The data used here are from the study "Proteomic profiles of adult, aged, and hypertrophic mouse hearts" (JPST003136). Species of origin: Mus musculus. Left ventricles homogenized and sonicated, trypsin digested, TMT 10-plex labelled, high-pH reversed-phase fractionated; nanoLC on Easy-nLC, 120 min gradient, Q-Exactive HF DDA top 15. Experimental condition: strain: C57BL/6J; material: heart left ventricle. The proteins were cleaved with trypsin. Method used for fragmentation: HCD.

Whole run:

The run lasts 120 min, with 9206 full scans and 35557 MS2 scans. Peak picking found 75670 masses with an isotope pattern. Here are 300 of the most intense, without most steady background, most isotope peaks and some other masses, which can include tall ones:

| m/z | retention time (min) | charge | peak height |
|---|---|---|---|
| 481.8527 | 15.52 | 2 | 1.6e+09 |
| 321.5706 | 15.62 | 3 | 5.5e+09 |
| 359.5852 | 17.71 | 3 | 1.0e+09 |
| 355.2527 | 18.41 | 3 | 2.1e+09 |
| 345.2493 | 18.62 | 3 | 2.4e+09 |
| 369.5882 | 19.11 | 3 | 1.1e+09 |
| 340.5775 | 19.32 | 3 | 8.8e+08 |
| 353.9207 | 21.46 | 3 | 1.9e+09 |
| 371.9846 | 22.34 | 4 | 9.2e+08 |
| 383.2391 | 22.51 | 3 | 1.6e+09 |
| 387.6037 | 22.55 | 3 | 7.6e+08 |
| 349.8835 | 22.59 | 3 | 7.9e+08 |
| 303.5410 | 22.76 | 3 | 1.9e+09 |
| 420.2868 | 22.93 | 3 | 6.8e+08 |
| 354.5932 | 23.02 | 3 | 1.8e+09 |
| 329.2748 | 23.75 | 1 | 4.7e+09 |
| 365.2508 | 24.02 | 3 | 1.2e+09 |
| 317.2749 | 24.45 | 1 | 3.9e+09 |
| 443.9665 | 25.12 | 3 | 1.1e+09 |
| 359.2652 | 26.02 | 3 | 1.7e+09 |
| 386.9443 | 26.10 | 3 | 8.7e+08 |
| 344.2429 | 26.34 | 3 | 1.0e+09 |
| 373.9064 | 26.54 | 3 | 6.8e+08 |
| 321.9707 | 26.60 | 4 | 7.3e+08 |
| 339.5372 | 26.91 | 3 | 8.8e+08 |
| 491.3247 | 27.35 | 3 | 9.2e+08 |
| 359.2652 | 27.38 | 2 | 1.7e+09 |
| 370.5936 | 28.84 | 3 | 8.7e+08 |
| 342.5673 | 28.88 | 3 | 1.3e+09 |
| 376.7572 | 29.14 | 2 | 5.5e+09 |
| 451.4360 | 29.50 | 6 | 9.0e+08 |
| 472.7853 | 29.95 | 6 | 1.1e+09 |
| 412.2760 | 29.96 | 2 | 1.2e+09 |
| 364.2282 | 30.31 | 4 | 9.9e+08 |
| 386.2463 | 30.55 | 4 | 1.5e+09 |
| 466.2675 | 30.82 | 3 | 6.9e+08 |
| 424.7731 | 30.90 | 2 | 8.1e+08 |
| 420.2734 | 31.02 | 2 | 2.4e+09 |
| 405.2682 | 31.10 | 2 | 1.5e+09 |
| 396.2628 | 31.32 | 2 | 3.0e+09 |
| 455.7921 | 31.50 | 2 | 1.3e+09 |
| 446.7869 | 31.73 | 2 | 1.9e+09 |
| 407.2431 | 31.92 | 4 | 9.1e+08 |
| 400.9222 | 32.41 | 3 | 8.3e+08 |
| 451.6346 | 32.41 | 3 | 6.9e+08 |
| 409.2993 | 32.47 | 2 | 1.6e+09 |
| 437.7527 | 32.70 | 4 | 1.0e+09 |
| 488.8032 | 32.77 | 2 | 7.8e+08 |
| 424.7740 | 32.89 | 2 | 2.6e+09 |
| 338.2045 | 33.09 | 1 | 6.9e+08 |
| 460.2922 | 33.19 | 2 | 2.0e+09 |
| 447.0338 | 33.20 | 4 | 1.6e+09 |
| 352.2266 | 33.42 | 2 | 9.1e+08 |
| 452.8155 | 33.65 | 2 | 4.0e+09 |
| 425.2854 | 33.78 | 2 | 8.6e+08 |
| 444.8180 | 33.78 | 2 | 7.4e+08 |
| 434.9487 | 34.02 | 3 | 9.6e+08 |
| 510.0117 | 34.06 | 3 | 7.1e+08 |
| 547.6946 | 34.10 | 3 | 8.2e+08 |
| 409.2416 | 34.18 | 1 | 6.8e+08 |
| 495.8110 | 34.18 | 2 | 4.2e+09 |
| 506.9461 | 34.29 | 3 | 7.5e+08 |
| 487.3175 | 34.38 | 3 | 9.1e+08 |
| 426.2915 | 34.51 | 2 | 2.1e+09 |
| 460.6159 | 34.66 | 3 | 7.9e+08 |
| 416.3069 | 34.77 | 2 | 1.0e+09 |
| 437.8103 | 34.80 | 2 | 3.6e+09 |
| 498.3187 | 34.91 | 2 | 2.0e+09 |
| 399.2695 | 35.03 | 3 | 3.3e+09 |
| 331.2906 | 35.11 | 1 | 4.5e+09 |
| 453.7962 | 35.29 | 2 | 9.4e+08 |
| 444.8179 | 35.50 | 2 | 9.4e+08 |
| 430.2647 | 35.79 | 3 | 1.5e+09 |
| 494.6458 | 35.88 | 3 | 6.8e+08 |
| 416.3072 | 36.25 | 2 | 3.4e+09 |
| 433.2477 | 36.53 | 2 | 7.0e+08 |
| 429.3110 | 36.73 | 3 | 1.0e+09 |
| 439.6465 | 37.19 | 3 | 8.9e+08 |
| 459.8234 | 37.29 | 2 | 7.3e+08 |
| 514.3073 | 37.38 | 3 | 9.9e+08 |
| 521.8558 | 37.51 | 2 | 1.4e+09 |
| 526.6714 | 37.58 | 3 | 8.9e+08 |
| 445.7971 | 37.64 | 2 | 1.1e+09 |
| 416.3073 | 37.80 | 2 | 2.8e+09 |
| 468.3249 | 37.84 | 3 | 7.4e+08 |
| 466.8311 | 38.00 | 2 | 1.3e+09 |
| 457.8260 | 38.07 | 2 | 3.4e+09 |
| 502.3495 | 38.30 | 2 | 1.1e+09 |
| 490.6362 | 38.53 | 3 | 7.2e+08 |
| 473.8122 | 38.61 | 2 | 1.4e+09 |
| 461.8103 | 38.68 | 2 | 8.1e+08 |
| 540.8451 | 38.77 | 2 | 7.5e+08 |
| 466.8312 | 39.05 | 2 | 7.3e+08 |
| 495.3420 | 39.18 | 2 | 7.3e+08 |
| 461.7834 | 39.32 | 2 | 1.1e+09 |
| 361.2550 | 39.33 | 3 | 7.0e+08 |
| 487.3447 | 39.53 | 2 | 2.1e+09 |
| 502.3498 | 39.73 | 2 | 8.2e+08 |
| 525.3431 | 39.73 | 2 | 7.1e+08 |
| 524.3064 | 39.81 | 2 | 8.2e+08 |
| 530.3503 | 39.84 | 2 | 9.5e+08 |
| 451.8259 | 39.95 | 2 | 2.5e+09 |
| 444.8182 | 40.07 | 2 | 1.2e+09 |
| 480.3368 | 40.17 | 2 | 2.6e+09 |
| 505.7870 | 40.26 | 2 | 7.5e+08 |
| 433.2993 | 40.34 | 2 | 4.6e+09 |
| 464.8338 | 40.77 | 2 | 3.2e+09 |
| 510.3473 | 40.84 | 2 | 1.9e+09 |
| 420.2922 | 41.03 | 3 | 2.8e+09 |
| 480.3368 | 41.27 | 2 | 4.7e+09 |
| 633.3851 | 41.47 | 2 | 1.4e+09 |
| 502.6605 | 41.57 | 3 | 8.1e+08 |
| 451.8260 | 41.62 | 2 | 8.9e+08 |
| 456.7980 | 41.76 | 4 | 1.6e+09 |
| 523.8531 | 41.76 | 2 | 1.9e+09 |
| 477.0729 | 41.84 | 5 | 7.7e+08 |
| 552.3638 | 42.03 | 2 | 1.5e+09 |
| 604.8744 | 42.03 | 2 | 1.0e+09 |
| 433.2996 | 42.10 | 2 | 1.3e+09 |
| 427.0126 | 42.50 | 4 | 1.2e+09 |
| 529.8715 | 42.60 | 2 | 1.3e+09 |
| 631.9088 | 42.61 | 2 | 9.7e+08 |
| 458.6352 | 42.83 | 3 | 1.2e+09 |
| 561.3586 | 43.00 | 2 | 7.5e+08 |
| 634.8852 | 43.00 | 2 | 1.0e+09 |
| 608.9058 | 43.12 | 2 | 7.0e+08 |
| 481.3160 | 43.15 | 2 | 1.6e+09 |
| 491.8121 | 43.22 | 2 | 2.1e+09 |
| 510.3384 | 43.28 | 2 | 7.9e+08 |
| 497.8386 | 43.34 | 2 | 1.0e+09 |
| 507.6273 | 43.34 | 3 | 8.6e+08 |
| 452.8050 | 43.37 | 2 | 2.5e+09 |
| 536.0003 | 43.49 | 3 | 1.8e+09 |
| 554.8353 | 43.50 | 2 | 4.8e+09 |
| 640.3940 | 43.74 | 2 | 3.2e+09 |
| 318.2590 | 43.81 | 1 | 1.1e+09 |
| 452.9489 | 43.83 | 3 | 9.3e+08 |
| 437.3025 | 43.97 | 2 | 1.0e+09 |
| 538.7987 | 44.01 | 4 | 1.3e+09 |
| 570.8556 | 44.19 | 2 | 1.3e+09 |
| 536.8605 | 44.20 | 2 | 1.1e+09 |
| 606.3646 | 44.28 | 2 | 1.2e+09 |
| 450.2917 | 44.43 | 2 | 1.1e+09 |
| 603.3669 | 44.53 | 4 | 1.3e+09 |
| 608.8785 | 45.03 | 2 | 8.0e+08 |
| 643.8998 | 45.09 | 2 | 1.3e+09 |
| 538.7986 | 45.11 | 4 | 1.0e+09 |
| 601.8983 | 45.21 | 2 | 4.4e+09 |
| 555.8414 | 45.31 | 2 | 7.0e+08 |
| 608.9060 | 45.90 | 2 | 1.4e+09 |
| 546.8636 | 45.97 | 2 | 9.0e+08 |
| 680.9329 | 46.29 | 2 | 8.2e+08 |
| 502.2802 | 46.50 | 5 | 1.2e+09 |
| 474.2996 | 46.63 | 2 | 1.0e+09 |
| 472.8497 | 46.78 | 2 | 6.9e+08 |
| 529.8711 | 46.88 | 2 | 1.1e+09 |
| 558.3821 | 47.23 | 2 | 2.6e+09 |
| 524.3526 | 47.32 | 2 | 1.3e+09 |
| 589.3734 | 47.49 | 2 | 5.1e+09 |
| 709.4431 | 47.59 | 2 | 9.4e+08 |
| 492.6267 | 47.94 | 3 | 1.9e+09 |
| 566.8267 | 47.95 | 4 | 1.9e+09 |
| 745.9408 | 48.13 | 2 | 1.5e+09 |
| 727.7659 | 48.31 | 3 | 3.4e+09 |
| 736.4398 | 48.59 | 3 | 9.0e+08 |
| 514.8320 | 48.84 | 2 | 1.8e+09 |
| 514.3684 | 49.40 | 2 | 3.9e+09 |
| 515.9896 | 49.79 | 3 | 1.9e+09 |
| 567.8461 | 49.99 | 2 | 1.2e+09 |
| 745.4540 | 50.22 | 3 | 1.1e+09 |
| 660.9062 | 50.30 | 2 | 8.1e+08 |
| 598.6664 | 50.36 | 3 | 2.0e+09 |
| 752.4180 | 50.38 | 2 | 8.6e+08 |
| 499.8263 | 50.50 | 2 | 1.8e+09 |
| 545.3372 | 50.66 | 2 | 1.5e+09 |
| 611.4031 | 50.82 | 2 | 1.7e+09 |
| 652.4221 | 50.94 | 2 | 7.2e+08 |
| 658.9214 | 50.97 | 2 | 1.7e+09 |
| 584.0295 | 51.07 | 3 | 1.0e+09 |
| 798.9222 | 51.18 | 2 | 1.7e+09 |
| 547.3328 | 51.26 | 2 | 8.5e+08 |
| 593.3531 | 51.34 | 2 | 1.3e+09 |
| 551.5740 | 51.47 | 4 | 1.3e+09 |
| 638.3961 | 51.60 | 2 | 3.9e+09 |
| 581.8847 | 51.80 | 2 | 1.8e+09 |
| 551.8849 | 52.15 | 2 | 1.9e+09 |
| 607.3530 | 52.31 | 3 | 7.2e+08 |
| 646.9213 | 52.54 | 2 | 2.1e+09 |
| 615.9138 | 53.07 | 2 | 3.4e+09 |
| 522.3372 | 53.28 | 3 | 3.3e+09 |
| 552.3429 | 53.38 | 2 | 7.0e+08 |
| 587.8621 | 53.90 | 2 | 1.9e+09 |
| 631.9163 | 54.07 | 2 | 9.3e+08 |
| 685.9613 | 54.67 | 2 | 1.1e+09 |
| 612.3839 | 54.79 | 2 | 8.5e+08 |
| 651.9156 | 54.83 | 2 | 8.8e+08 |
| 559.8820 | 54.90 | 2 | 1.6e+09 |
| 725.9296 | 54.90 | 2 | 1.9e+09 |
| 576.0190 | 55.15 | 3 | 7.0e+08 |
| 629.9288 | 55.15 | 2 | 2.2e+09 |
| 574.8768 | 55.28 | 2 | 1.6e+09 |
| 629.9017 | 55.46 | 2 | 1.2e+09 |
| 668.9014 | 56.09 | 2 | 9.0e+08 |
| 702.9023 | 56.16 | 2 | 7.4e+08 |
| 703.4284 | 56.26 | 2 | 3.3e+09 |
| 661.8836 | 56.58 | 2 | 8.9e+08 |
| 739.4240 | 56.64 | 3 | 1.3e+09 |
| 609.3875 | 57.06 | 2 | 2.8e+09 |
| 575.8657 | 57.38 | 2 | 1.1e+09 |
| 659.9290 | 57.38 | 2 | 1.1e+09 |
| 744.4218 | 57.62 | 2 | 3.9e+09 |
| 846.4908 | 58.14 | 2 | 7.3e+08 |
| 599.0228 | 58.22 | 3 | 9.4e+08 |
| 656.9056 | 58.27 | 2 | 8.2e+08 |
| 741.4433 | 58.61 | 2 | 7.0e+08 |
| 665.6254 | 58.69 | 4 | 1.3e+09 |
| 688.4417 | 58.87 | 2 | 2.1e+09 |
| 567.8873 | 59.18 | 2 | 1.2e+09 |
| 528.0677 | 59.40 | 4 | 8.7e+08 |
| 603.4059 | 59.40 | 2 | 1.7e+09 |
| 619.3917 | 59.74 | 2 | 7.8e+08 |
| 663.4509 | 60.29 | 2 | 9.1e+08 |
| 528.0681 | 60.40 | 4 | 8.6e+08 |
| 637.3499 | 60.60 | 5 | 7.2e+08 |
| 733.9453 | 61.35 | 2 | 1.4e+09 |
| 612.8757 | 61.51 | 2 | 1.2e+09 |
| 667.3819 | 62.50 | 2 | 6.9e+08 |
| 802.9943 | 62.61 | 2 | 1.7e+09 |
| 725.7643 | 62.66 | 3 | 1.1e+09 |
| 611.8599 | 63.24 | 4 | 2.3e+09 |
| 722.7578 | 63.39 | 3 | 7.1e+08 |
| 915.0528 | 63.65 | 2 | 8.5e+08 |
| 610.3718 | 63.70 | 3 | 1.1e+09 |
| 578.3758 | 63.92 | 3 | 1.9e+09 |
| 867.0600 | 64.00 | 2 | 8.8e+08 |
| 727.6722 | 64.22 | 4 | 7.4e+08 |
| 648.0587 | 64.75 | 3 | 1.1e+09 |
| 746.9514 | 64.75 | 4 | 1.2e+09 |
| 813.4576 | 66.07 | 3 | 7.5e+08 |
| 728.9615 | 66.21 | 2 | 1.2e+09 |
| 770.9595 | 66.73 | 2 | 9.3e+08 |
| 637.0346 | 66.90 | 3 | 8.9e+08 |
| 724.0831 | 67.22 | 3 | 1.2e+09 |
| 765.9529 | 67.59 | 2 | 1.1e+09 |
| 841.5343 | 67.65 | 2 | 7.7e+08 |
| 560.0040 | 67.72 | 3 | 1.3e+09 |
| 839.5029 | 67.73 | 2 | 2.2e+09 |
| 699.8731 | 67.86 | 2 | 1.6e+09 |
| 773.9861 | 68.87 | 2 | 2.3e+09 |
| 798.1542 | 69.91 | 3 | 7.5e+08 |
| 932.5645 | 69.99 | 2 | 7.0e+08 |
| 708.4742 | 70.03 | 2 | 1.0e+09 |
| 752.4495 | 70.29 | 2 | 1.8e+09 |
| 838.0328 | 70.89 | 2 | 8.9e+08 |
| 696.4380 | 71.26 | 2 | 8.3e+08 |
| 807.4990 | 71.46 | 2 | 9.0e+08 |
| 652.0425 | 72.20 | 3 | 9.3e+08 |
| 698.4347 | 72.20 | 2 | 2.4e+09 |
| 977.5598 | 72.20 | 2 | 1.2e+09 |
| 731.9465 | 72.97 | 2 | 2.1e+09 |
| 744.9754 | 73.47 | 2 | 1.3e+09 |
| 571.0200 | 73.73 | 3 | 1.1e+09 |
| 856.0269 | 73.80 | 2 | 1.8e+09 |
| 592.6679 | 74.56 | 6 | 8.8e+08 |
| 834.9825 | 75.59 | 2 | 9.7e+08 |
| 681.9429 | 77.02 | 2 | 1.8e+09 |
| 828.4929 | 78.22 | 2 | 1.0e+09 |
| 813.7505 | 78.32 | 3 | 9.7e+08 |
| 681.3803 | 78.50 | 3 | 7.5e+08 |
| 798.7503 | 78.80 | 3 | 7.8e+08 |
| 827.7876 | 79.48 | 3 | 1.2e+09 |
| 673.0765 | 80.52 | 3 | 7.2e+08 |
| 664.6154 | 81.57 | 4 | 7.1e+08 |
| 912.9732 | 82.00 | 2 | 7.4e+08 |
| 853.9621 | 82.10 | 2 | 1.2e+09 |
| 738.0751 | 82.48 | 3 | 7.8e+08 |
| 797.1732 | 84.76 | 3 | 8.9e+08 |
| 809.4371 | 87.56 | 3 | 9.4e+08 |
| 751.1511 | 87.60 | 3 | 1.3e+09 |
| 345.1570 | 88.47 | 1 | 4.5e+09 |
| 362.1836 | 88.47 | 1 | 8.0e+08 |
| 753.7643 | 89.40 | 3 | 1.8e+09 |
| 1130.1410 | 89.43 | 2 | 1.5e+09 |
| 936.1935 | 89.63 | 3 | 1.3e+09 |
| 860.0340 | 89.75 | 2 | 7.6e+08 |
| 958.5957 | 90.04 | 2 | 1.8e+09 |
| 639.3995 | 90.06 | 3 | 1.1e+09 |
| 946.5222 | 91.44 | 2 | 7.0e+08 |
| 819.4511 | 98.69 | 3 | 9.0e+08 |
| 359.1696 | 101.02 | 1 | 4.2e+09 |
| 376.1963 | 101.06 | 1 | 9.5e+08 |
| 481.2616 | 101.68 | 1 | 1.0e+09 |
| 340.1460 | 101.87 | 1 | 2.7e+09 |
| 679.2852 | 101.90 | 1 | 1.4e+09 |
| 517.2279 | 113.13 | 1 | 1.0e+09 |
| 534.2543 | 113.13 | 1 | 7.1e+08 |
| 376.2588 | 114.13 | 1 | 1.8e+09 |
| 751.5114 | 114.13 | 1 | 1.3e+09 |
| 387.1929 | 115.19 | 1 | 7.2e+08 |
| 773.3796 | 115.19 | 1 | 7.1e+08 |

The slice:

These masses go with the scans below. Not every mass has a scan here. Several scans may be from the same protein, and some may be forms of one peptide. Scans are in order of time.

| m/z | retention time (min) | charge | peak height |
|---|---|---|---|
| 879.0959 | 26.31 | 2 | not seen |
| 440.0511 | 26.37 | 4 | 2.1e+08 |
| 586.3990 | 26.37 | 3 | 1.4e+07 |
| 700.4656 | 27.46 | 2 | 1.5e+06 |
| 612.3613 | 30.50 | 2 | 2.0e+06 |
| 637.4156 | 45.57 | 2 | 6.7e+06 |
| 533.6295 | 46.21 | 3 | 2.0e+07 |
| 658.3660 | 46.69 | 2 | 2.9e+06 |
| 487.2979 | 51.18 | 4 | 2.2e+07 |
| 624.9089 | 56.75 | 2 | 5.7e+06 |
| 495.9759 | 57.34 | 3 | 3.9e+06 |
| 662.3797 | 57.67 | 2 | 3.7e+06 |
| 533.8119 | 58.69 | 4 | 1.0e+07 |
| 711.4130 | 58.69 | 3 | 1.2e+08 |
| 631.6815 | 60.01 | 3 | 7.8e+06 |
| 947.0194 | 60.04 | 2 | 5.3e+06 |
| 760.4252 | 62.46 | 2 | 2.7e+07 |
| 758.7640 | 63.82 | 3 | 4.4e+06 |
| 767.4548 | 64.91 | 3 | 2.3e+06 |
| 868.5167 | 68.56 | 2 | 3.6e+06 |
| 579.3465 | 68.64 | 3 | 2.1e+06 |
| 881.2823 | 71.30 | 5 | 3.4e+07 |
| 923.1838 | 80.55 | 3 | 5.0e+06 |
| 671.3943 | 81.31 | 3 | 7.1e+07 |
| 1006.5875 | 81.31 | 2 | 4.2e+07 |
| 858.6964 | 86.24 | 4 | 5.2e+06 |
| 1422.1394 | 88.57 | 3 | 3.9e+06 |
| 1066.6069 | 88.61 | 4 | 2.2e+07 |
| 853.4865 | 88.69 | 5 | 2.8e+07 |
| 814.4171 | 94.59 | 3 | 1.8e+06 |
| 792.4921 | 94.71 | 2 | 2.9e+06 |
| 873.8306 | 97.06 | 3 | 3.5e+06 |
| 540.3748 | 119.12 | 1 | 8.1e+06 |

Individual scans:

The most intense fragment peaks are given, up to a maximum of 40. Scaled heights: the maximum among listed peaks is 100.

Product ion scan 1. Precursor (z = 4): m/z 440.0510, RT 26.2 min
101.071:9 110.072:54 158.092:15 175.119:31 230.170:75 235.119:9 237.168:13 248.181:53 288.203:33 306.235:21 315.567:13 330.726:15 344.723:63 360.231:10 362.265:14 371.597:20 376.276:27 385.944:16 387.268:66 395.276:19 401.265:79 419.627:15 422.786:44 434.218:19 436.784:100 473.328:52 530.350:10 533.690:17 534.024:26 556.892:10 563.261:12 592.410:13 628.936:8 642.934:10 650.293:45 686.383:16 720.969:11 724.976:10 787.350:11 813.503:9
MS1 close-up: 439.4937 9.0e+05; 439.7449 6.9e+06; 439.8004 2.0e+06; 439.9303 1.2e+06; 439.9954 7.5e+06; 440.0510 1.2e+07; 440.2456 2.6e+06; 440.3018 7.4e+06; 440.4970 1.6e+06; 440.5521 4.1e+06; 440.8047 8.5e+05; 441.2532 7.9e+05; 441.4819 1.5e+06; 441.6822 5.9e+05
Identified fragments: 230.170: whole tag, 237.168: y2++, 315.567: b2+++, 371.597: b4+++, 376.276: y1, 395.276: b5+++, 473.328: y2, 556.892: b4++, 592.410: b5++, 642.934: b6++, 813.503: y6
Top hit: [+229.1629]-K[+229.1629]K[+229.1629]PAATPK[+229.1629] 0.99

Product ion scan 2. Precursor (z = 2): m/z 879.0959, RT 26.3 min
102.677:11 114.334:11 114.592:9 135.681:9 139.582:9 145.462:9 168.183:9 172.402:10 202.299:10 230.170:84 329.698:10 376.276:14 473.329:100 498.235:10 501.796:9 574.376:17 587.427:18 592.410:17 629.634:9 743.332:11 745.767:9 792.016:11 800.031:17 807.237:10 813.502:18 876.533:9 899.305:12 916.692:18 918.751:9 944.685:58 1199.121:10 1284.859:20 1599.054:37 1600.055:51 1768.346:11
Same neutral mass as scan 1, at another charge and at about the same time. The peaks in common include that scan's b5++, y1, y2 and y6.
Identified fragments: 230.170: whole tag, 376.276: y1, 473.329: y2, 574.376: y3, 587.427: b1, 592.410: b5++, 813.502: y6, 916.692: a2, 944.685: b2, 1284.859: b6
Top hit: [+229.1629]-K[+229.1629]K[+229.1629]PAATPK[+229.1629] 0.98

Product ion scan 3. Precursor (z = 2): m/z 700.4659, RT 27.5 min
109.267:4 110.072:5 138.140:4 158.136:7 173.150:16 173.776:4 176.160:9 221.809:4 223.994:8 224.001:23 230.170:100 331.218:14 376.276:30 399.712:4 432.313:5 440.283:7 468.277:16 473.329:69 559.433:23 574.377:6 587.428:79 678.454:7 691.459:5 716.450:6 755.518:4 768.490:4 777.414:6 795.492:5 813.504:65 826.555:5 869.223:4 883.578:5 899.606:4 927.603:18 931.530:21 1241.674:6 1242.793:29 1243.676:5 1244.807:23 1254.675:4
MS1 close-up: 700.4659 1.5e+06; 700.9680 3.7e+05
Relative to scan 1, this peptide measures about 357.26 Da lighter. The peaks in common include scan 1's y1, y2 and y6.
Identified fragments: 230.170: whole tag, 376.276: y1, 473.329: y2, 559.433: a1, 574.377: y3, 587.428: b1, 691.459: p-H2O++, 716.450: y5, 755.518: b3, 795.492: y6-H2O, 813.504: y6, 826.555: b4, 899.606: a5, 927.603: b5
Top hit: [+229.1629]-K[+229.1629]PAATPK[+229.1629] 0.99

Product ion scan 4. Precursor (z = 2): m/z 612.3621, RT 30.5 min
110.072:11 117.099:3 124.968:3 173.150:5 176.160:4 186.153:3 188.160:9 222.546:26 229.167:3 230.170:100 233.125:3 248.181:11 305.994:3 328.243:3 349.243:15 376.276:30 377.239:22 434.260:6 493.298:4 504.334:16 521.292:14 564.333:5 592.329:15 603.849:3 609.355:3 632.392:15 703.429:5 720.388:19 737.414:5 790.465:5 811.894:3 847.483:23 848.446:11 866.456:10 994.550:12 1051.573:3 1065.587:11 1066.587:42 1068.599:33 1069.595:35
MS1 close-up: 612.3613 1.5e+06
Identified fragments: 230.170: whole tag, 349.243: a1, 376.276: y1, 377.239: b1, 434.260: b2, 493.298: a3, 504.334: y2, 521.292: b3, 564.333: a4, 592.329: b4, 603.849: p-NH3++, 632.392: y3, 703.429: y4, 720.388: b5, 790.465: y5, 847.483: y6, 848.446: b6
Top hit: [+229.1629]-FGSAQQK[+229.1629] 0.99

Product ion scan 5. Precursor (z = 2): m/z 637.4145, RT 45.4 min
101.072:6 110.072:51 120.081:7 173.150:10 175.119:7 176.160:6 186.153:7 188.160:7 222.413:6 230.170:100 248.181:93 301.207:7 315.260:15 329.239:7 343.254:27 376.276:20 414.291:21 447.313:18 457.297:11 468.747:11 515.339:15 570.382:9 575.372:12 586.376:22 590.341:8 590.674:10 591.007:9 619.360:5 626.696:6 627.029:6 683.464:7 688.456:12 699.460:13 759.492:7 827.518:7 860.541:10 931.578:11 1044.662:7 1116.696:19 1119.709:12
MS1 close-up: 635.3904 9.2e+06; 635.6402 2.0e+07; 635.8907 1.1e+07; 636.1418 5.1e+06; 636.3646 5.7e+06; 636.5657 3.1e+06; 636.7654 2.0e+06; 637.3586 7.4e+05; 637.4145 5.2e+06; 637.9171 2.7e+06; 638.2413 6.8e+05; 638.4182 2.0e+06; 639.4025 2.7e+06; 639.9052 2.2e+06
Identified fragments: 101.072: immonium Q, 230.170: whole tag, 315.260: a1, 343.254: b1, 376.276: y1, 447.313: y2, 515.339: b3, 575.372: y3, 586.376: b4, 688.456: y4, 699.460: b5, 759.492: y5, 827.518: b6, 931.578: y7
Top hit: [+229.1629]-LTAALQAK[+229.1629] 0.80 or [+229.1629]-LATALQAK[+229.1629] 0.15
The order of two neighbouring residues is in doubt.

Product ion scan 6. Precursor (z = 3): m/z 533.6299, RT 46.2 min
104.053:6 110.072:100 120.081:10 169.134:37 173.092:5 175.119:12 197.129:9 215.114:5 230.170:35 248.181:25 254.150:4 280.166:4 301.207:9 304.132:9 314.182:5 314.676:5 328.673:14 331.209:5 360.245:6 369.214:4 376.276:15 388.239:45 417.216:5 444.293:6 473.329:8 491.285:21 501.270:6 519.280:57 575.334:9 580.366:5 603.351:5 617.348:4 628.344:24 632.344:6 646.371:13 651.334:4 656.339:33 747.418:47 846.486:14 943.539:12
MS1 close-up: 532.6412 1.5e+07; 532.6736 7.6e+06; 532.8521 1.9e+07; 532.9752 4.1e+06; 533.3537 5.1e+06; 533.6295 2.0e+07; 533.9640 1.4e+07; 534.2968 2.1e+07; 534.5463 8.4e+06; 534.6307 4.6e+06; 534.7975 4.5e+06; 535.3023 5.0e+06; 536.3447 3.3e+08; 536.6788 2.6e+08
Identified fragments: 104.053: immonium M, 110.072: immonium H, 169.134: PV-CO internal, 173.092: TA internal, 175.119: y1, 197.129: PV internal, 215.114: y2-NH3, 230.170: whole tag, 301.207: b1, 304.132: TAM internal, 314.182: y3-NH3, 328.673: b4++, 331.209: y3, 360.245: a2, 369.214: PVTA internal, 388.239: b2, 417.216: TAML internal, 444.293: y4, 491.285: a3, 501.270: b3-H2O, 519.280: b3, 575.334: y5, 628.344: a4, 646.371: y6, 656.339: b4, 747.418: y7, 846.486: y8, 943.539: y9
Top hit: [+229.1629]-ASMHPVTAMLVGR 0.99

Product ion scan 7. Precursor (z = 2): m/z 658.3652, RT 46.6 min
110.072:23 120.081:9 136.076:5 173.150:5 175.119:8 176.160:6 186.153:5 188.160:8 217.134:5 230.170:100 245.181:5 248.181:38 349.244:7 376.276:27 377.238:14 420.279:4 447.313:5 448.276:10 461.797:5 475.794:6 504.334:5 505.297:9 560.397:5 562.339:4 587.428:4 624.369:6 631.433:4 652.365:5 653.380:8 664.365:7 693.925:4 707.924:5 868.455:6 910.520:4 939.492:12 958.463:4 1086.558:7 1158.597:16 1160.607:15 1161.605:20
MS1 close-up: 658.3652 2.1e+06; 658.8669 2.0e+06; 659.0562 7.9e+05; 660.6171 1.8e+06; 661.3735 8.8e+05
Identified fragments: 120.081: immonium F, 230.170: whole tag, 349.244: a1, 376.276: y1, 377.238: b1, 420.279: a2, 448.276: b2, 504.334: y2, 505.297: b3, 624.369: a4, 652.365: b4, 664.365: y3, 868.455: y5, 939.492: y6
Top hit: [+229.1629]-FAGFC[+57.0215]QK[+229.1629] 0.99

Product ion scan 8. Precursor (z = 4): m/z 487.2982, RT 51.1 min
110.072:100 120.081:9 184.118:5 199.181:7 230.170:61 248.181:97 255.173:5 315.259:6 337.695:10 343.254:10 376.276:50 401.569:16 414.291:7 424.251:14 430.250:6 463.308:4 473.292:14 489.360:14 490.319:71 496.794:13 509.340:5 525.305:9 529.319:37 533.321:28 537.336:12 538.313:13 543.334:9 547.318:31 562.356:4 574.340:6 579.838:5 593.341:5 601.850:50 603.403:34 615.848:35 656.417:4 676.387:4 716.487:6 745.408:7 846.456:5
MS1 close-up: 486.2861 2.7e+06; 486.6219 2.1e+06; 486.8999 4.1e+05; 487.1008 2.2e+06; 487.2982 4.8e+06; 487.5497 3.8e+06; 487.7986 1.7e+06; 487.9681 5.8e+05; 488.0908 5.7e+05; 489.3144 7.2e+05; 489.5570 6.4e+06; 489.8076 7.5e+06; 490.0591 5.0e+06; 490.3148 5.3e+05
Identified fragments: none made
Top hit: not identified

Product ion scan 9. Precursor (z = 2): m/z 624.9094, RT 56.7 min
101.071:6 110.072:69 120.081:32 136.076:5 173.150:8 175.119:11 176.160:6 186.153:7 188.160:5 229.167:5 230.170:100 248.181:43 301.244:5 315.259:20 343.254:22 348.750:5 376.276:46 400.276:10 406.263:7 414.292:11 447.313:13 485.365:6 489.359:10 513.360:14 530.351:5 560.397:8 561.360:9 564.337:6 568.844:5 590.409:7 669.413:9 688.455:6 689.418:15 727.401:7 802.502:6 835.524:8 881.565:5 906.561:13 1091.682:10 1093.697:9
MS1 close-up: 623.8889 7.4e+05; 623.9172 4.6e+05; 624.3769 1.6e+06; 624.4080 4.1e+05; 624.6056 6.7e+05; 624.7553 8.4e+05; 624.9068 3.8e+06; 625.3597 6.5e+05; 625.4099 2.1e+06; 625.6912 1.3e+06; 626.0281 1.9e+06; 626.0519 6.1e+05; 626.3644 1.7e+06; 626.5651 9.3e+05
Identified fragments: 101.071: immonium Q, 120.081: immonium F, 230.170: whole tag, 315.259: a1, 343.254: b1, 376.276: y1, 414.292: b2, 447.313: y2, 560.397: y3, 561.360: b3, 688.455: y4, 689.418: b4, 802.502: b5, 835.524: y5, 906.561: y6
Top hit: [+229.1629]-IAFQLAK[+229.1629] 0.99

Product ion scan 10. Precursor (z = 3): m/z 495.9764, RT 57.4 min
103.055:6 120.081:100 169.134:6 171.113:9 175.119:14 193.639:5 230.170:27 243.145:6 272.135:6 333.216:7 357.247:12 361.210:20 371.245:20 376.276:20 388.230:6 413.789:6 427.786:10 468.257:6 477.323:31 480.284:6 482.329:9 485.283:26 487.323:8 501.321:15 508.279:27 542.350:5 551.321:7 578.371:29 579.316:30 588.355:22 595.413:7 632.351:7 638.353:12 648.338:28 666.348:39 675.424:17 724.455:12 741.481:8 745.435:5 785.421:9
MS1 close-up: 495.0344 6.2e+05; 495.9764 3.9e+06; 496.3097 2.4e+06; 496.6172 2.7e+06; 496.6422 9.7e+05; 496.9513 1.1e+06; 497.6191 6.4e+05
Identified fragments: 120.081: immonium F, 175.119: y1, 193.639: b1++, 230.170: whole tag, 243.145: y4++, 272.135: y2-NH3, 371.245: b4++, 388.230: y3, 427.786: b5++, 468.257: y4-NH3, 482.329: b2-NH3, 485.283: y4, 501.321: b6++, 595.413: b3-NH3, 632.351: y5, 724.455: b4-NH3, 741.481: b4, 745.435: y6
Top hit: [+229.1629]-RLLELFPVNR 0.99

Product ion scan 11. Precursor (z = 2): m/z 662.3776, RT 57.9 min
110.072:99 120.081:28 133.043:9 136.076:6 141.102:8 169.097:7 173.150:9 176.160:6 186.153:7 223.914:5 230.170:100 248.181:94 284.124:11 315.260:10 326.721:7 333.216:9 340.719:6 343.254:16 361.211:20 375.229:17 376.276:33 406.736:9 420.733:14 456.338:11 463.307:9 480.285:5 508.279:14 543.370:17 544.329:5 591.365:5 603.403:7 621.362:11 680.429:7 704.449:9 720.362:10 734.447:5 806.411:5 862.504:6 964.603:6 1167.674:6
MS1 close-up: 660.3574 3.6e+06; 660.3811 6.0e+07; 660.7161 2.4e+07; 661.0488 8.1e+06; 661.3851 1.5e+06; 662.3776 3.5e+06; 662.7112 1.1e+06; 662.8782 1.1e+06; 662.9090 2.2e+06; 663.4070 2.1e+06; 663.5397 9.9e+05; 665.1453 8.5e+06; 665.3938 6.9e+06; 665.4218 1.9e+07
Identified fragments: none made
Top hit: unidentified
A peptide near this m/z would explain some peaks: [+229.1629]-MFILQSK[+229.1629], charge 2, m/z 662.91; its peaks: 376.276: y1, 463.307: y2, 508.279: b2, 591.365: y3, 621.362: b3, 704.449: y4, 734.447: b4, 862.504: b5, 964.603: y6

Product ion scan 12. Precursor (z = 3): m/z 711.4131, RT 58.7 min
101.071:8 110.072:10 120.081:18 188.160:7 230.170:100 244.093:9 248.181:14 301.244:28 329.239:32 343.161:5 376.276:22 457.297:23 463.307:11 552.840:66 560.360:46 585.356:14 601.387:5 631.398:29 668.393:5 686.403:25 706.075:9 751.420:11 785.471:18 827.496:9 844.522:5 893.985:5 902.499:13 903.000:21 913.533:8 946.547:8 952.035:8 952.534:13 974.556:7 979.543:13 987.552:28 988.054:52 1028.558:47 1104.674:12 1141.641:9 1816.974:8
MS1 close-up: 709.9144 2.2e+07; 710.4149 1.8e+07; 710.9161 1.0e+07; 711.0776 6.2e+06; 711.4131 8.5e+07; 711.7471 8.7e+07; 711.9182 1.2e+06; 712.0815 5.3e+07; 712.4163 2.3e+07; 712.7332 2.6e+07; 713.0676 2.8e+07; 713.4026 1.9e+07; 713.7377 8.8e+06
Identified fragments: 101.071: immonium Q, 120.081: immonium F, 230.170: whole tag, 244.093: QD internal, 301.244: a1, 329.239: b1, 343.161: VQD internal, 376.276: y1, 457.297: b2, 463.307: y2, 552.840: y8++, 560.360: y3, 585.356: b3, 631.398: y4, 668.393: b4-H2O, 686.403: b4, 751.420: b11++, 785.471: b5, 827.496: y6-NH3, 844.522: y6, 893.985: y14-NH3++, 902.499: y14++, 903.000: y14++ M+1, 913.533: b6, 974.556: y7-NH3, 1028.558: b7, 1104.674: y8, 1141.641: b8
Top hit: [+229.1629]-VQQTVQDLFGRAPSK[+229.1629] 0.99

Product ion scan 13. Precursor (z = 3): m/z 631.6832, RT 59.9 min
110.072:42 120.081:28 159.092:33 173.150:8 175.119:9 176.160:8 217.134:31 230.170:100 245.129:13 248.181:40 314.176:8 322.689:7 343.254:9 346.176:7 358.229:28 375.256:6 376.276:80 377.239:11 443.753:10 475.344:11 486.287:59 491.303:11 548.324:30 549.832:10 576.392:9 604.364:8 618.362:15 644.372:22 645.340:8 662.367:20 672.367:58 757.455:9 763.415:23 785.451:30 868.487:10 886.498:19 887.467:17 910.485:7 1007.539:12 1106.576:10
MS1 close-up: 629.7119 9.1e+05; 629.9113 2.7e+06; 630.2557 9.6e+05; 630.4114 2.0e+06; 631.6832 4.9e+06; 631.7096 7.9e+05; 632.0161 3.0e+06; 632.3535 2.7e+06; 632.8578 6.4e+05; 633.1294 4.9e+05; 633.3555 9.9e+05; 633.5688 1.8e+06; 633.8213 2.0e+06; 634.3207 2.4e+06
Identified fragments: 120.081: immonium F, 159.092: immonium W, 217.134: PF-CO internal, 230.170: whole tag, 245.129: PF internal, 346.176: TPF internal, 358.229: b1, 376.276: y1, 486.287: b2, 491.303: y2, 548.324: y3, 644.372: a3, 645.340: y4-NH3, 662.367: y4, 672.367: b3, 757.455: a4, 763.415: y5, 785.451: b4, 868.487: b5-H2O, 886.498: b5, 910.485: y6, 1007.539: y7
Top hit: [+229.1629]-QQWITPFTNGDK[+229.1629] 0.99

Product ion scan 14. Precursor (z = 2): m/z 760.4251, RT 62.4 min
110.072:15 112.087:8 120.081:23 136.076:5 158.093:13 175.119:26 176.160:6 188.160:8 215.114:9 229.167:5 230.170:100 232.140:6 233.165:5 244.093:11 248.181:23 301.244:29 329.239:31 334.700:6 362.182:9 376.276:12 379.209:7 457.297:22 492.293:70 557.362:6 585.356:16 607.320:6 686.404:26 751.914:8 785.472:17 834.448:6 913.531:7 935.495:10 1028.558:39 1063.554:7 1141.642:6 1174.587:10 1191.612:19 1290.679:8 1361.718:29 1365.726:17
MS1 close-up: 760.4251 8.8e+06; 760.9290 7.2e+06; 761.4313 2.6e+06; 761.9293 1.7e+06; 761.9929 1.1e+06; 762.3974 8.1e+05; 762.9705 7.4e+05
Relative to scan 12, the neutral mass is about 612.38 Da lighter. The peaks in common include that scan's b1, b2, b3, b4, b5, b6, b7 and b8. Shifted by that mass: scan 12's y6 to 232.140 (y2 here), y8 to 492.293 (y4 here).
Identified fragments: 112.087: immonium R-NH3, 120.081: immonium F, 158.093: y1-NH3, 175.119: y1, 215.114: y2-NH3, 230.170: whole tag, 232.140: y2, 244.093: QD internal, 301.244: a1, 329.239: b1, 362.182: y3-NH3, 379.209: y3, 457.297: b2, 492.293: y4, 557.362: a3, 585.356: b3, 607.320: y5, 686.404: b4, 751.914: p-NH3++, 785.472: b5, 834.448: y7, 913.531: b6, 935.495: y8, 1028.558: b7, 1063.554: y9, 1141.642: b8, 1174.587: y10-NH3, 1191.612: y10
Top hit: [+229.1629]-VQQTVQDLFGR 0.99

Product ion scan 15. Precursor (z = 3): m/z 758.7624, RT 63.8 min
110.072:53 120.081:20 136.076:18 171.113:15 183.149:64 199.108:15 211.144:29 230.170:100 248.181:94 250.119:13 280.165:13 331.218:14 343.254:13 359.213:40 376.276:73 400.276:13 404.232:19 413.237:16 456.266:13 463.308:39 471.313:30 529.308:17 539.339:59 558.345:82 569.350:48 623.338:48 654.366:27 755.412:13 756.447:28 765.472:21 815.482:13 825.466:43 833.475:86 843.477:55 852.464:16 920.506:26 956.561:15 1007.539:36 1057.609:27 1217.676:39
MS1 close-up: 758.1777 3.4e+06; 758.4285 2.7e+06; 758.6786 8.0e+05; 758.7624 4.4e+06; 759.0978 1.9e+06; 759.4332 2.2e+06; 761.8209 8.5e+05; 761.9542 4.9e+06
Identified fragments: 171.113: PT-CO internal, 183.149: PI-CO internal, 199.108: PT internal, 211.144: PI internal, 230.170: whole tag, 376.276: y1, 400.276: b2, 463.308: y2, 471.313: b3, 558.345: b4, 623.338: y3, 756.447: b6, 815.482: a7, 825.466: b7-H2O, 833.475: y5, 843.477: b7, 920.506: y6, 956.561: b8, 1007.539: y7, 1057.609: b9, 1217.676: y9
Top hit: [+229.1629]-GLASPTSITPISSPLC[+57.0215]SK[+229.1629] 0.99

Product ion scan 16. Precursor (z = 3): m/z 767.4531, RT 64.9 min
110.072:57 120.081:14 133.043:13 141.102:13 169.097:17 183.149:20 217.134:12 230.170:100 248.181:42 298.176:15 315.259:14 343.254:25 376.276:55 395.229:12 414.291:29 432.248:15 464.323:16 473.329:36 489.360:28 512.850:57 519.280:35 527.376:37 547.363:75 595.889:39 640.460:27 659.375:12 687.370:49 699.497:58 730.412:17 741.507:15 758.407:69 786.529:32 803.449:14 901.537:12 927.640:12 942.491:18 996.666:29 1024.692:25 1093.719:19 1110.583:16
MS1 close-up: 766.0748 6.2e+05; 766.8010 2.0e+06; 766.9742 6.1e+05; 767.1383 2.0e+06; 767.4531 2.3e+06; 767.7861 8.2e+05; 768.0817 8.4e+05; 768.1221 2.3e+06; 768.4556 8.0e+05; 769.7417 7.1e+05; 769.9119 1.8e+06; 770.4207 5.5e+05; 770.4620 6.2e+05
Identified fragments: 141.102: PA-CO internal, 169.097: PA internal, 230.170: whole tag, 298.176: PIS internal, 376.276: y1, 395.229: PPIS internal, 432.248: b2, 489.360: y2, 519.280: b3, 547.363: y8++, 595.889: y9++, 659.375: a5, 687.370: b5, 699.497: y4, 730.412: a6, 758.407: b6, 786.529: y5, 942.491: b8, 996.666: y7, 1093.719: y8, 1110.583: b10
Top hit: [+229.1629]-MASPAAPSPAPPPISPIIK[+229.1629] 0.99

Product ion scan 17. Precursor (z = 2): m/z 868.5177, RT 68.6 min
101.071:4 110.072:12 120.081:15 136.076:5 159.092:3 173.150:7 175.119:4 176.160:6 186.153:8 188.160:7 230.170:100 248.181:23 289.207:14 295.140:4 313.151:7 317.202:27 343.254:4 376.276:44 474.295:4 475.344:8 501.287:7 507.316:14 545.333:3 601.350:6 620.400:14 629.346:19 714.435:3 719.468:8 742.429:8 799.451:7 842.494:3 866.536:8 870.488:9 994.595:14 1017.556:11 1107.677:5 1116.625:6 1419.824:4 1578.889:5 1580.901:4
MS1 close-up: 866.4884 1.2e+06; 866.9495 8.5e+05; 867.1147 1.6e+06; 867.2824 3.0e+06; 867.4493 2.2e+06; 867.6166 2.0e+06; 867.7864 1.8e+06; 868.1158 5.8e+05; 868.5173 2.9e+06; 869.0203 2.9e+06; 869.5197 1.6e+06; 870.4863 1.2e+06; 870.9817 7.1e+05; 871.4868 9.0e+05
Identified fragments: 101.071: immonium Q, 120.081: immonium F, 230.170: whole tag, 289.207: a1, 295.140: PSQ-H2O internal, 313.151: PSQ internal, 317.202: b1, 376.276: y1, 501.287: b3, 507.316: y2, 601.350: a4, 620.400: y3, 629.346: b4, 714.435: a5, 719.468: y4, 742.429: b5, 799.451: b6, 842.494: a7, 866.536: y5, 870.488: b7, 994.595: y7, 1017.556: b8, 1107.677: y8, 1116.625: b9, 1419.824: y11
Top hit: [+229.1629]-SPSQIGAFVLMK[+229.1629] 0.99

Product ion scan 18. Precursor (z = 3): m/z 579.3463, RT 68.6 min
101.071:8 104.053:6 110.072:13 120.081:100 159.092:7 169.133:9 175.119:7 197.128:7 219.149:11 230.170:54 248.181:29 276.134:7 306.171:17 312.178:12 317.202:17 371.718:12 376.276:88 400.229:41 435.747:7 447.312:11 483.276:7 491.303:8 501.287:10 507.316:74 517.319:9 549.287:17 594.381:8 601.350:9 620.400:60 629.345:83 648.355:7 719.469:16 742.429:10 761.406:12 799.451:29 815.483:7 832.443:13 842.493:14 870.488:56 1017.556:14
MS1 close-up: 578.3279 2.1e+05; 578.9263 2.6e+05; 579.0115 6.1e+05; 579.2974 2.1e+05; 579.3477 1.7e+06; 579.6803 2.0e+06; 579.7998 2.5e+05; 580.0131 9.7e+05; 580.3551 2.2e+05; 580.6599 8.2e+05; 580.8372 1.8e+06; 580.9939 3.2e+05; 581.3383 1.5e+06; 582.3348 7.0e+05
Same neutral mass as scan 17, in a different charge state and at about the same time. Shared peaks include that scan's b5, b6, b7, b8, y1, y2, y3 and y4.
Identified fragments: 101.071: immonium Q, 104.053: immonium M, 120.081: immonium F, 230.170: whole tag, 276.134: GAF internal, 317.202: b1, 376.276: y1, 483.276: b3-H2O, 501.287: b3, 507.316: y2, 601.350: a4, 620.400: y3, 629.345: b4, 719.469: y4, 742.429: b5, 799.451: b6, 842.493: a7, 870.488: b7, 1017.556: b8
Top hit: [+229.1629]-SPSQIGAFVLMK[+229.1629] 0.99

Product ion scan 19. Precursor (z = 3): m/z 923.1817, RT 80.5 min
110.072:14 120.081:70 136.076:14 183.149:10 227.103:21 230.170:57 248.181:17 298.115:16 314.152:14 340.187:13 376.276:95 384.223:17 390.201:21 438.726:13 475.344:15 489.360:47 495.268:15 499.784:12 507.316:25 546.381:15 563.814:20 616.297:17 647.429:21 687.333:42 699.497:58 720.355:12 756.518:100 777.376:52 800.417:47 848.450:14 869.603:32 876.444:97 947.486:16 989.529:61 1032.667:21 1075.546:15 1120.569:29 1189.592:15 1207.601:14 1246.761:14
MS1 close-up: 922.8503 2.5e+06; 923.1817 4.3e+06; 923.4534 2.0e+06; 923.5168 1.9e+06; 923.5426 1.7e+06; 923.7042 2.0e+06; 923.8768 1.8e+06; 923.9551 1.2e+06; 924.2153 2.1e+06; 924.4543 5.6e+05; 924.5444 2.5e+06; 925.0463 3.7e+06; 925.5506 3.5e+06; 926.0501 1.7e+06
Identified fragments: 136.076: immonium Y, 230.170: whole tag, 376.276: y1, 489.360: y2, 699.497: y4, 720.355: b5, 756.518: y5, 777.376: b6, 848.450: a7, 869.603: y6, 876.444: b7, 989.529: b8, 1032.667: y7, 1120.569: b9, 1189.592: b10-H2O, 1207.601: b10
Top hit: [+229.1629]-AC[+57.0215]ASTGVIMSVNNSLYLGPILK[+229.1629] as its M+1 isotope 0.85 or [+229.1629]-AC[+57.0215]ASTGVIMSVNN[+0.9840]SLYLGPILK[+229.1629] 0.05 or [+229.1629]-AC[+57.0215]ASTGVIMSVN[+0.9840]NSLYLGPILK[+229.1629] 0.05
Either deamidation, or the instrument picked a heavier isotope.

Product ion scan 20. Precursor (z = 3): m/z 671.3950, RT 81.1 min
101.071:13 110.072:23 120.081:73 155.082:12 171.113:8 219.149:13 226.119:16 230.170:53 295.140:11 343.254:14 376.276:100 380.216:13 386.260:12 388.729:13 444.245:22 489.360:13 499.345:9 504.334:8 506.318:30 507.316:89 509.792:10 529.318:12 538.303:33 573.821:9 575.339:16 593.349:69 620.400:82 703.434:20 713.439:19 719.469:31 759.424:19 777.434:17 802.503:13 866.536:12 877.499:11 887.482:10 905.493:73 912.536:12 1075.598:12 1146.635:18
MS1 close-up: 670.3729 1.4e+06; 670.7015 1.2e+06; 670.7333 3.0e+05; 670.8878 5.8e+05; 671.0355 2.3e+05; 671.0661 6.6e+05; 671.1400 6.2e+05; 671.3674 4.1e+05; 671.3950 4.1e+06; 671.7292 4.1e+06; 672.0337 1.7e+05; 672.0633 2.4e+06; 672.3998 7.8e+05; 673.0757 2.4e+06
Against scan 17, the neutral mass is about 276.14 Da heavier. The peaks in common include scan 17's y1, y2, y3, y4 and y5. Shifted by that mass: scan 17's b1 to 593.349 (b3 here), b3 to 777.434 (b5 here), b4 to 905.493 (b6 here), b6 to 1075.598 (b8 here), b7 to 1146.635 (b9 here).
Identified fragments: 101.071: immonium Q, 120.081: immonium F, 171.113: IG internal, 230.170: whole tag, 343.254: b1, 376.276: y1, 506.318: b2, 507.316: y2, 575.339: b3-H2O, 593.349: b3, 620.400: y3, 719.469: y4, 759.424: b5-H2O, 777.434: b5, 866.536: y5, 877.499: a6, 887.482: b6-H2O, 905.493: b6, 1075.598: b8, 1146.635: b9
Top hit: [+229.1629]-LYSPSQIGAFVLMK[+229.1629] 0.99

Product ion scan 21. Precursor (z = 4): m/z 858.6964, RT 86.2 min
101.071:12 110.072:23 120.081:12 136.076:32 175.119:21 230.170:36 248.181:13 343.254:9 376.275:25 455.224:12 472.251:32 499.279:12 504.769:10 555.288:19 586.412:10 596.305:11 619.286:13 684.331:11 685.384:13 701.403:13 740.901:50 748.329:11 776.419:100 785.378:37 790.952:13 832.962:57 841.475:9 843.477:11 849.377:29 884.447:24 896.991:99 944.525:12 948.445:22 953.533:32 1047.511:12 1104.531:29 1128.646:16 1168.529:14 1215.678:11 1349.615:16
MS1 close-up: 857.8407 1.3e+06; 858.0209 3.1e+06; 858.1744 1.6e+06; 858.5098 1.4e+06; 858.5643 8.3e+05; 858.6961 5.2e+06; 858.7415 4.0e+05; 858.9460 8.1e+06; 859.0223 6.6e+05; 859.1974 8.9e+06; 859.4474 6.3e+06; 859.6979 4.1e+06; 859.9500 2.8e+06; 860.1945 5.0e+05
Identified fragments: 101.071: immonium Q, 110.072: immonium H, 136.076: immonium Y, 175.119: y1, 230.170: whole tag, 343.254: b1, 455.224: y4-NH3, 472.251: y4, 555.288: y5-CH4SO, 619.286: y5, 684.331: y6-CH4SO, 701.403: b5, 740.901: b13++, 748.329: y6, 776.419: b14++, 785.378: y7-CH4SO, 832.962: b15++, 843.477: b7, 849.377: y7, 884.447: y8-CH4SO, 896.991: b16++, 944.525: b8, 948.445: y8, 953.533: b17++, 1047.511: y9-CH4SO, 1104.531: y10-CH4SO, 1128.646: b10, 1168.529: y10, 1215.678: b11, 1349.615: y13-CH4SO
Top hit: [+229.1629]-LAASEAATAISHQAIQILGGMGYVTEM[+15.9949]PAER 0.99

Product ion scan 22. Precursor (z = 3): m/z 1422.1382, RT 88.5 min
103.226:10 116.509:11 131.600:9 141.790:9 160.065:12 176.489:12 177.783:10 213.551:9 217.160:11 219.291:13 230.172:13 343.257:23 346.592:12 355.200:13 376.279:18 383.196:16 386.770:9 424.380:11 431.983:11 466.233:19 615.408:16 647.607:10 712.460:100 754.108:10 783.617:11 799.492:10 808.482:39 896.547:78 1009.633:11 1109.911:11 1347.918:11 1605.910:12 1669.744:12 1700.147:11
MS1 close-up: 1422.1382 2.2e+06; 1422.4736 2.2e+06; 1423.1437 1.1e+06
Identified fragments: 230.172: whole tag, 343.257: b1, 376.279: y1, 383.196: VDPA internal, 466.233: PPGVD internal, 615.408: y4, 712.460: y5, 799.492: y6, 808.482: b6, 896.547: y7, 1009.633: y8, 1605.910: b15
Top hit: [+229.1629]-LPPGVDPAAVTSALSPEGVLSIQATPASAQAQLPSPPAAK[+229.1629] as its M+1 isotope 0.55 or something unlisted 0.45

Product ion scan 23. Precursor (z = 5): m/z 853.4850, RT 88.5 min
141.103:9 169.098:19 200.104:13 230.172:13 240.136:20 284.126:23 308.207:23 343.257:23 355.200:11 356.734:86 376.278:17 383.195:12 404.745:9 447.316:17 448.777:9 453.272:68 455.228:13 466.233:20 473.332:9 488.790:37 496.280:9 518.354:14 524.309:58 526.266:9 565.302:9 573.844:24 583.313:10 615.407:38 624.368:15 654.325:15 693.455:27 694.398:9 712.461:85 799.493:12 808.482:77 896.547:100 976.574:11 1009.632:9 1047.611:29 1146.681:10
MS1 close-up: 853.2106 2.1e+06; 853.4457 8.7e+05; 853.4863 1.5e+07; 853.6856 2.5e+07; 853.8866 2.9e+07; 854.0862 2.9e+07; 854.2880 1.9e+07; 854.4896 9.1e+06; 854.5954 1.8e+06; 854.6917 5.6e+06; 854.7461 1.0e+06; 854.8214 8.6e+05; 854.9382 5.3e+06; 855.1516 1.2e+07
Identified fragments: 141.103: PA-CO internal, 169.098: PA internal, 200.104: QA internal, 230.172: whole tag, 240.136: PAA internal, 284.126: DPA internal, 308.207: y4++, 343.257: b1, 356.734: y5++, 376.278: y1, 383.195: VDPA internal, 447.316: y2, 448.777: y7++, 455.228: PASAQ internal, 466.233: PPGVD internal, 496.280: PEGVL internal, 518.354: y3, 526.266: PASAQA internal, 583.313: PEGVLS internal, 615.407: y4, 693.455: b5, 712.461: y5, 799.493: y6, 808.482: b6, 896.547: y7, 976.574: b8, 1009.632: y8, 1047.611: b9, 1146.681: b10
Top hit: [+229.1629]-LPPGVDPAAVTSALSPEGVLSIQATPASAQAQLPSPPAAK[+229.1629] 0.90

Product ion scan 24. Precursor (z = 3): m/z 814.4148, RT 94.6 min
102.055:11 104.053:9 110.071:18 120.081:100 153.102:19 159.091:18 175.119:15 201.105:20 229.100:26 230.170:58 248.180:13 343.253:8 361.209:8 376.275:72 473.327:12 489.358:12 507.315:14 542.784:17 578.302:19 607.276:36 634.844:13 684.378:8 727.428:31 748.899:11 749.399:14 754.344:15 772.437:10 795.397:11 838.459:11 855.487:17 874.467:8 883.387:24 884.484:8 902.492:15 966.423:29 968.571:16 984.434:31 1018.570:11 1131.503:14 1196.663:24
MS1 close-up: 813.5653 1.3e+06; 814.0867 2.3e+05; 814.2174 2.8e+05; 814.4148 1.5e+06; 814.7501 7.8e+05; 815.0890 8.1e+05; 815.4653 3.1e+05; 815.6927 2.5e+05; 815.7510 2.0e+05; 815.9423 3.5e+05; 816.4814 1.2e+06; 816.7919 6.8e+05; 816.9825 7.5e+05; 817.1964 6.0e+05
Identified fragments: 102.055: immonium E, 120.081: immonium F, 159.091: immonium W, 175.119: y1, 230.170: whole tag, 795.397: y7, 884.484: b6-H2O, 902.492: b6
Top hit: [+229.1629]-AWITNSWEASATVVFASTDR 0.60 or something unlisted 0.40

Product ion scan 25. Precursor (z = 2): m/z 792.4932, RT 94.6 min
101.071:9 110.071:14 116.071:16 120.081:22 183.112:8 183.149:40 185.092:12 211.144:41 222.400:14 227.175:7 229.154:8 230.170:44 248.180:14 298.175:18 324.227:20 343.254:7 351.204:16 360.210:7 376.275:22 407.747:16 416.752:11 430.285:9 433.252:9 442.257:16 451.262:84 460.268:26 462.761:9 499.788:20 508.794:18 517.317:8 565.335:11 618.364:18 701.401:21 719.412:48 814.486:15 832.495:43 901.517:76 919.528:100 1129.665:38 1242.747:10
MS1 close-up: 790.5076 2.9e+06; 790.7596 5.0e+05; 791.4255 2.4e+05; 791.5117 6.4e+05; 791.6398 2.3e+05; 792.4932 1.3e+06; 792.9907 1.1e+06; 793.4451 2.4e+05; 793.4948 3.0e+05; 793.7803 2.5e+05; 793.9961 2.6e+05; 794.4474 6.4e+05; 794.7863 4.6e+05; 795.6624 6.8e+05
Identified fragments: 116.071: y1, 185.092: SP internal, 211.144: y2-H2O, 227.175: LL internal, 229.154: y2, 230.170: whole tag, 298.175: ISP internal, 324.227: y3-H2O, 430.285: b2, 517.317: b3, 618.364: b4, 701.401: b5-H2O, 719.412: b5, 814.486: b6-H2O, 832.495: b6, 901.517: b7-H2O, 919.528: b7, 1129.665: b9, 1242.747: b10
Top hit: [+229.1629]-TVSTTISPLLLIP 0.99

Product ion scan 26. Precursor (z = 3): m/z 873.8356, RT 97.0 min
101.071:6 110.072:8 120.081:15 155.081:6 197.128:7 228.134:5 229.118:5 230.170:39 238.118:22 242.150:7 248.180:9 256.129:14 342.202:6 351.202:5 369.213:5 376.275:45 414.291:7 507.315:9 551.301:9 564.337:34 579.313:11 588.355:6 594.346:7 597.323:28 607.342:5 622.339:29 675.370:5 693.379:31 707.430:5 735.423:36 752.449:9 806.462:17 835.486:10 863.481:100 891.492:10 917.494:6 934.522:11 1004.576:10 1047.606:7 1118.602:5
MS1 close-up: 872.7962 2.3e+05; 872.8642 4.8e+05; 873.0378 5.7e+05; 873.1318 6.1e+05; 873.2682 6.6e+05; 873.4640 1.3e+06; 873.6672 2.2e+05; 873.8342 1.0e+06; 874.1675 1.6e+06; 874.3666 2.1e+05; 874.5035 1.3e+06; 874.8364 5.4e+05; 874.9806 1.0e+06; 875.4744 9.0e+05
Identified fragments: 101.071: immonium Q, 120.081: immonium F, 155.081: PG internal, 229.118: LD internal, 230.170: whole tag, 238.118: PGT-H2O internal, 242.150: LQ internal, 256.129: PGT internal, 342.202: LLD internal, 369.213: PGTL internal, 376.275: y1, 507.315: y2, 551.301: b3, 564.337: y3, 594.346: a4, 597.323: PGTLLD internal, 622.339: b4, 675.370: y4-H2O, 693.379: y4, 707.430: a5, 735.423: b5, 806.462: y5, 835.486: a6, 863.481: b6, 917.494: y6-NH3, 934.522: y6, 1047.606: y7, 1118.602: b9
Top hit: [+229.1629]-FSSALQPGTLLDLLQIEGMK[+229.1629] 0.99

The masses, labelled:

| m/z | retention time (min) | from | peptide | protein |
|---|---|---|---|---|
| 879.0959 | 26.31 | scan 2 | [+229.1629]-K[+229.1629]K[+229.1629]PAATPK[+229.1629] | H1-0 |
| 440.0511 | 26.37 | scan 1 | [+229.1629]-K[+229.1629]K[+229.1629]PAATPK[+229.1629] | H1-0 |
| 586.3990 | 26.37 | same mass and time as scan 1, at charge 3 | [+229.1629]-K[+229.1629]K[+229.1629]PAATPK[+229.1629] | H1-0 |
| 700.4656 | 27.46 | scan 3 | [+229.1629]-K[+229.1629]PAATPK[+229.1629] | H1-0 |
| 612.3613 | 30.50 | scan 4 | [+229.1629]-FGSAQQK[+229.1629] | Acads |
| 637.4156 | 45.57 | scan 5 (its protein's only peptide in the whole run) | [+229.1629]-LTAALQAK[+229.1629] (uncertain) | Ski, if the peptide is right (rests on one peptide) |
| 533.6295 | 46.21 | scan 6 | [+229.1629]-ASMHPVTAMLVGR | Lta4h |
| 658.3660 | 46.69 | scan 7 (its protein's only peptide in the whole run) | [+229.1629]-FAGFC[+57.0215]QK[+229.1629] | Nagk (rests on one peptide) |
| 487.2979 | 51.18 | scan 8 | no label | - |
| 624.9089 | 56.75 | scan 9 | [+229.1629]-IAFQLAK[+229.1629] | Svil |
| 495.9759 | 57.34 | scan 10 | [+229.1629]-RLLELFPVNR | Bzw2 |
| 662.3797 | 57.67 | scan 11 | no label | - |
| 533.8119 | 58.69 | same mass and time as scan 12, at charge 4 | [+229.1629]-VQQTVQDLFGRAPSK[+229.1629] | Hspa9 |
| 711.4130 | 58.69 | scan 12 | [+229.1629]-VQQTVQDLFGRAPSK[+229.1629] | Hspa9 |
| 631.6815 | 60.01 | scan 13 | [+229.1629]-QQWITPFTNGDK[+229.1629] | Acads |
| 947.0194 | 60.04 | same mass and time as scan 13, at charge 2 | [+229.1629]-QQWITPFTNGDK[+229.1629] | Acads |
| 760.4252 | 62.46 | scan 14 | [+229.1629]-VQQTVQDLFGR | Hspa9 |
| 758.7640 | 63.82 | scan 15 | [+229.1629]-GLASPTSITPISSPLC[+57.0215]SK[+229.1629] | Svil |
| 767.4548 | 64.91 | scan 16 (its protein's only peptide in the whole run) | [+229.1629]-MASPAAPSPAPPPISPIIK[+229.1629] | Cdc42ep1 (rests on one peptide) |
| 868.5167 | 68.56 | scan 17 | [+229.1629]-SPSQIGAFVLMK[+229.1629] | Hspa9 |
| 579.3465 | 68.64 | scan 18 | [+229.1629]-SPSQIGAFVLMK[+229.1629] | Hspa9 |
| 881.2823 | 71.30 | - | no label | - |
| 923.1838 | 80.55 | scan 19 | [+229.1629]-AC[+57.0215]ASTGVIMSVNNSLYLGPILK[+229.1629] as its M+1 isotope | Acads |
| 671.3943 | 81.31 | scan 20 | [+229.1629]-LYSPSQIGAFVLMK[+229.1629] | Hspa9 |
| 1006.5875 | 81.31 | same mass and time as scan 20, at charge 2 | [+229.1629]-LYSPSQIGAFVLMK[+229.1629] | Hspa9 |
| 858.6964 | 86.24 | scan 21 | [+229.1629]-LAASEAATAISHQAIQILGGMGYVTEM[+15.9949]PAER | Acads |
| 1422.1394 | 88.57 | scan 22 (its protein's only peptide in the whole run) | [+229.1629]-LPPGVDPAAVTSALSPEGVLSIQATPASAQAQLPSPPAAK[+229.1629] as its M+1 isotope (uncertain) | Hspb6, if the peptide is right (rests on one peptide) |
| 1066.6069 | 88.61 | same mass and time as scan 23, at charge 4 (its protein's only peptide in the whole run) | [+229.1629]-LPPGVDPAAVTSALSPEGVLSIQATPASAQAQLPSPPAAK[+229.1629] | Hspb6 (rests on one peptide) |
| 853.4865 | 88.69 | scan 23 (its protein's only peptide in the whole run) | [+229.1629]-LPPGVDPAAVTSALSPEGVLSIQATPASAQAQLPSPPAAK[+229.1629] | Hspb6 (rests on one peptide) |
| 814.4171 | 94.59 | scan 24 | [+229.1629]-AWITNSWEASATVVFASTDR (uncertain) | Acads, if the peptide is right |
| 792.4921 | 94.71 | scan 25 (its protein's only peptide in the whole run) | [+229.1629]-TVSTTISPLLLIP | Alox5ap (rests on one peptide) |
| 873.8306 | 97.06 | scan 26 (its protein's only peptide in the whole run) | [+229.1629]-FSSALQPGTLLDLLQIEGMK[+229.1629] | Vps37c (rests on one peptide) |
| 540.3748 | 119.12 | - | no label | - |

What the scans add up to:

- Scans 1, 2 and 3: 2 peptides of Histone H1.0 (H1-0, P10922). These scans cover residues 148-155 of its 194 residues.
- Scans 4, 13, 19 and 21: 4 peptides of Short-chain specific acyl-CoA dehydrogenase, mitochondrial (Acads, Q07417). These scans cover residues 108-148 and 350-380 of its 412 residues. Scan 24 may belong here too.
- Scans 9 and 15: 2 peptides of Supervillin (Svil, Q8K4L3). These scans cover residues 1178-1195 and 1574-1580 of its 2170 residues.
- Scans 12, 14, 17, 18 and 20: 4 peptides of Stress-70 protein, mitochondrial (Hspa9, P38647). These scans cover residues 160-173 and 395-409 of its 679 residues.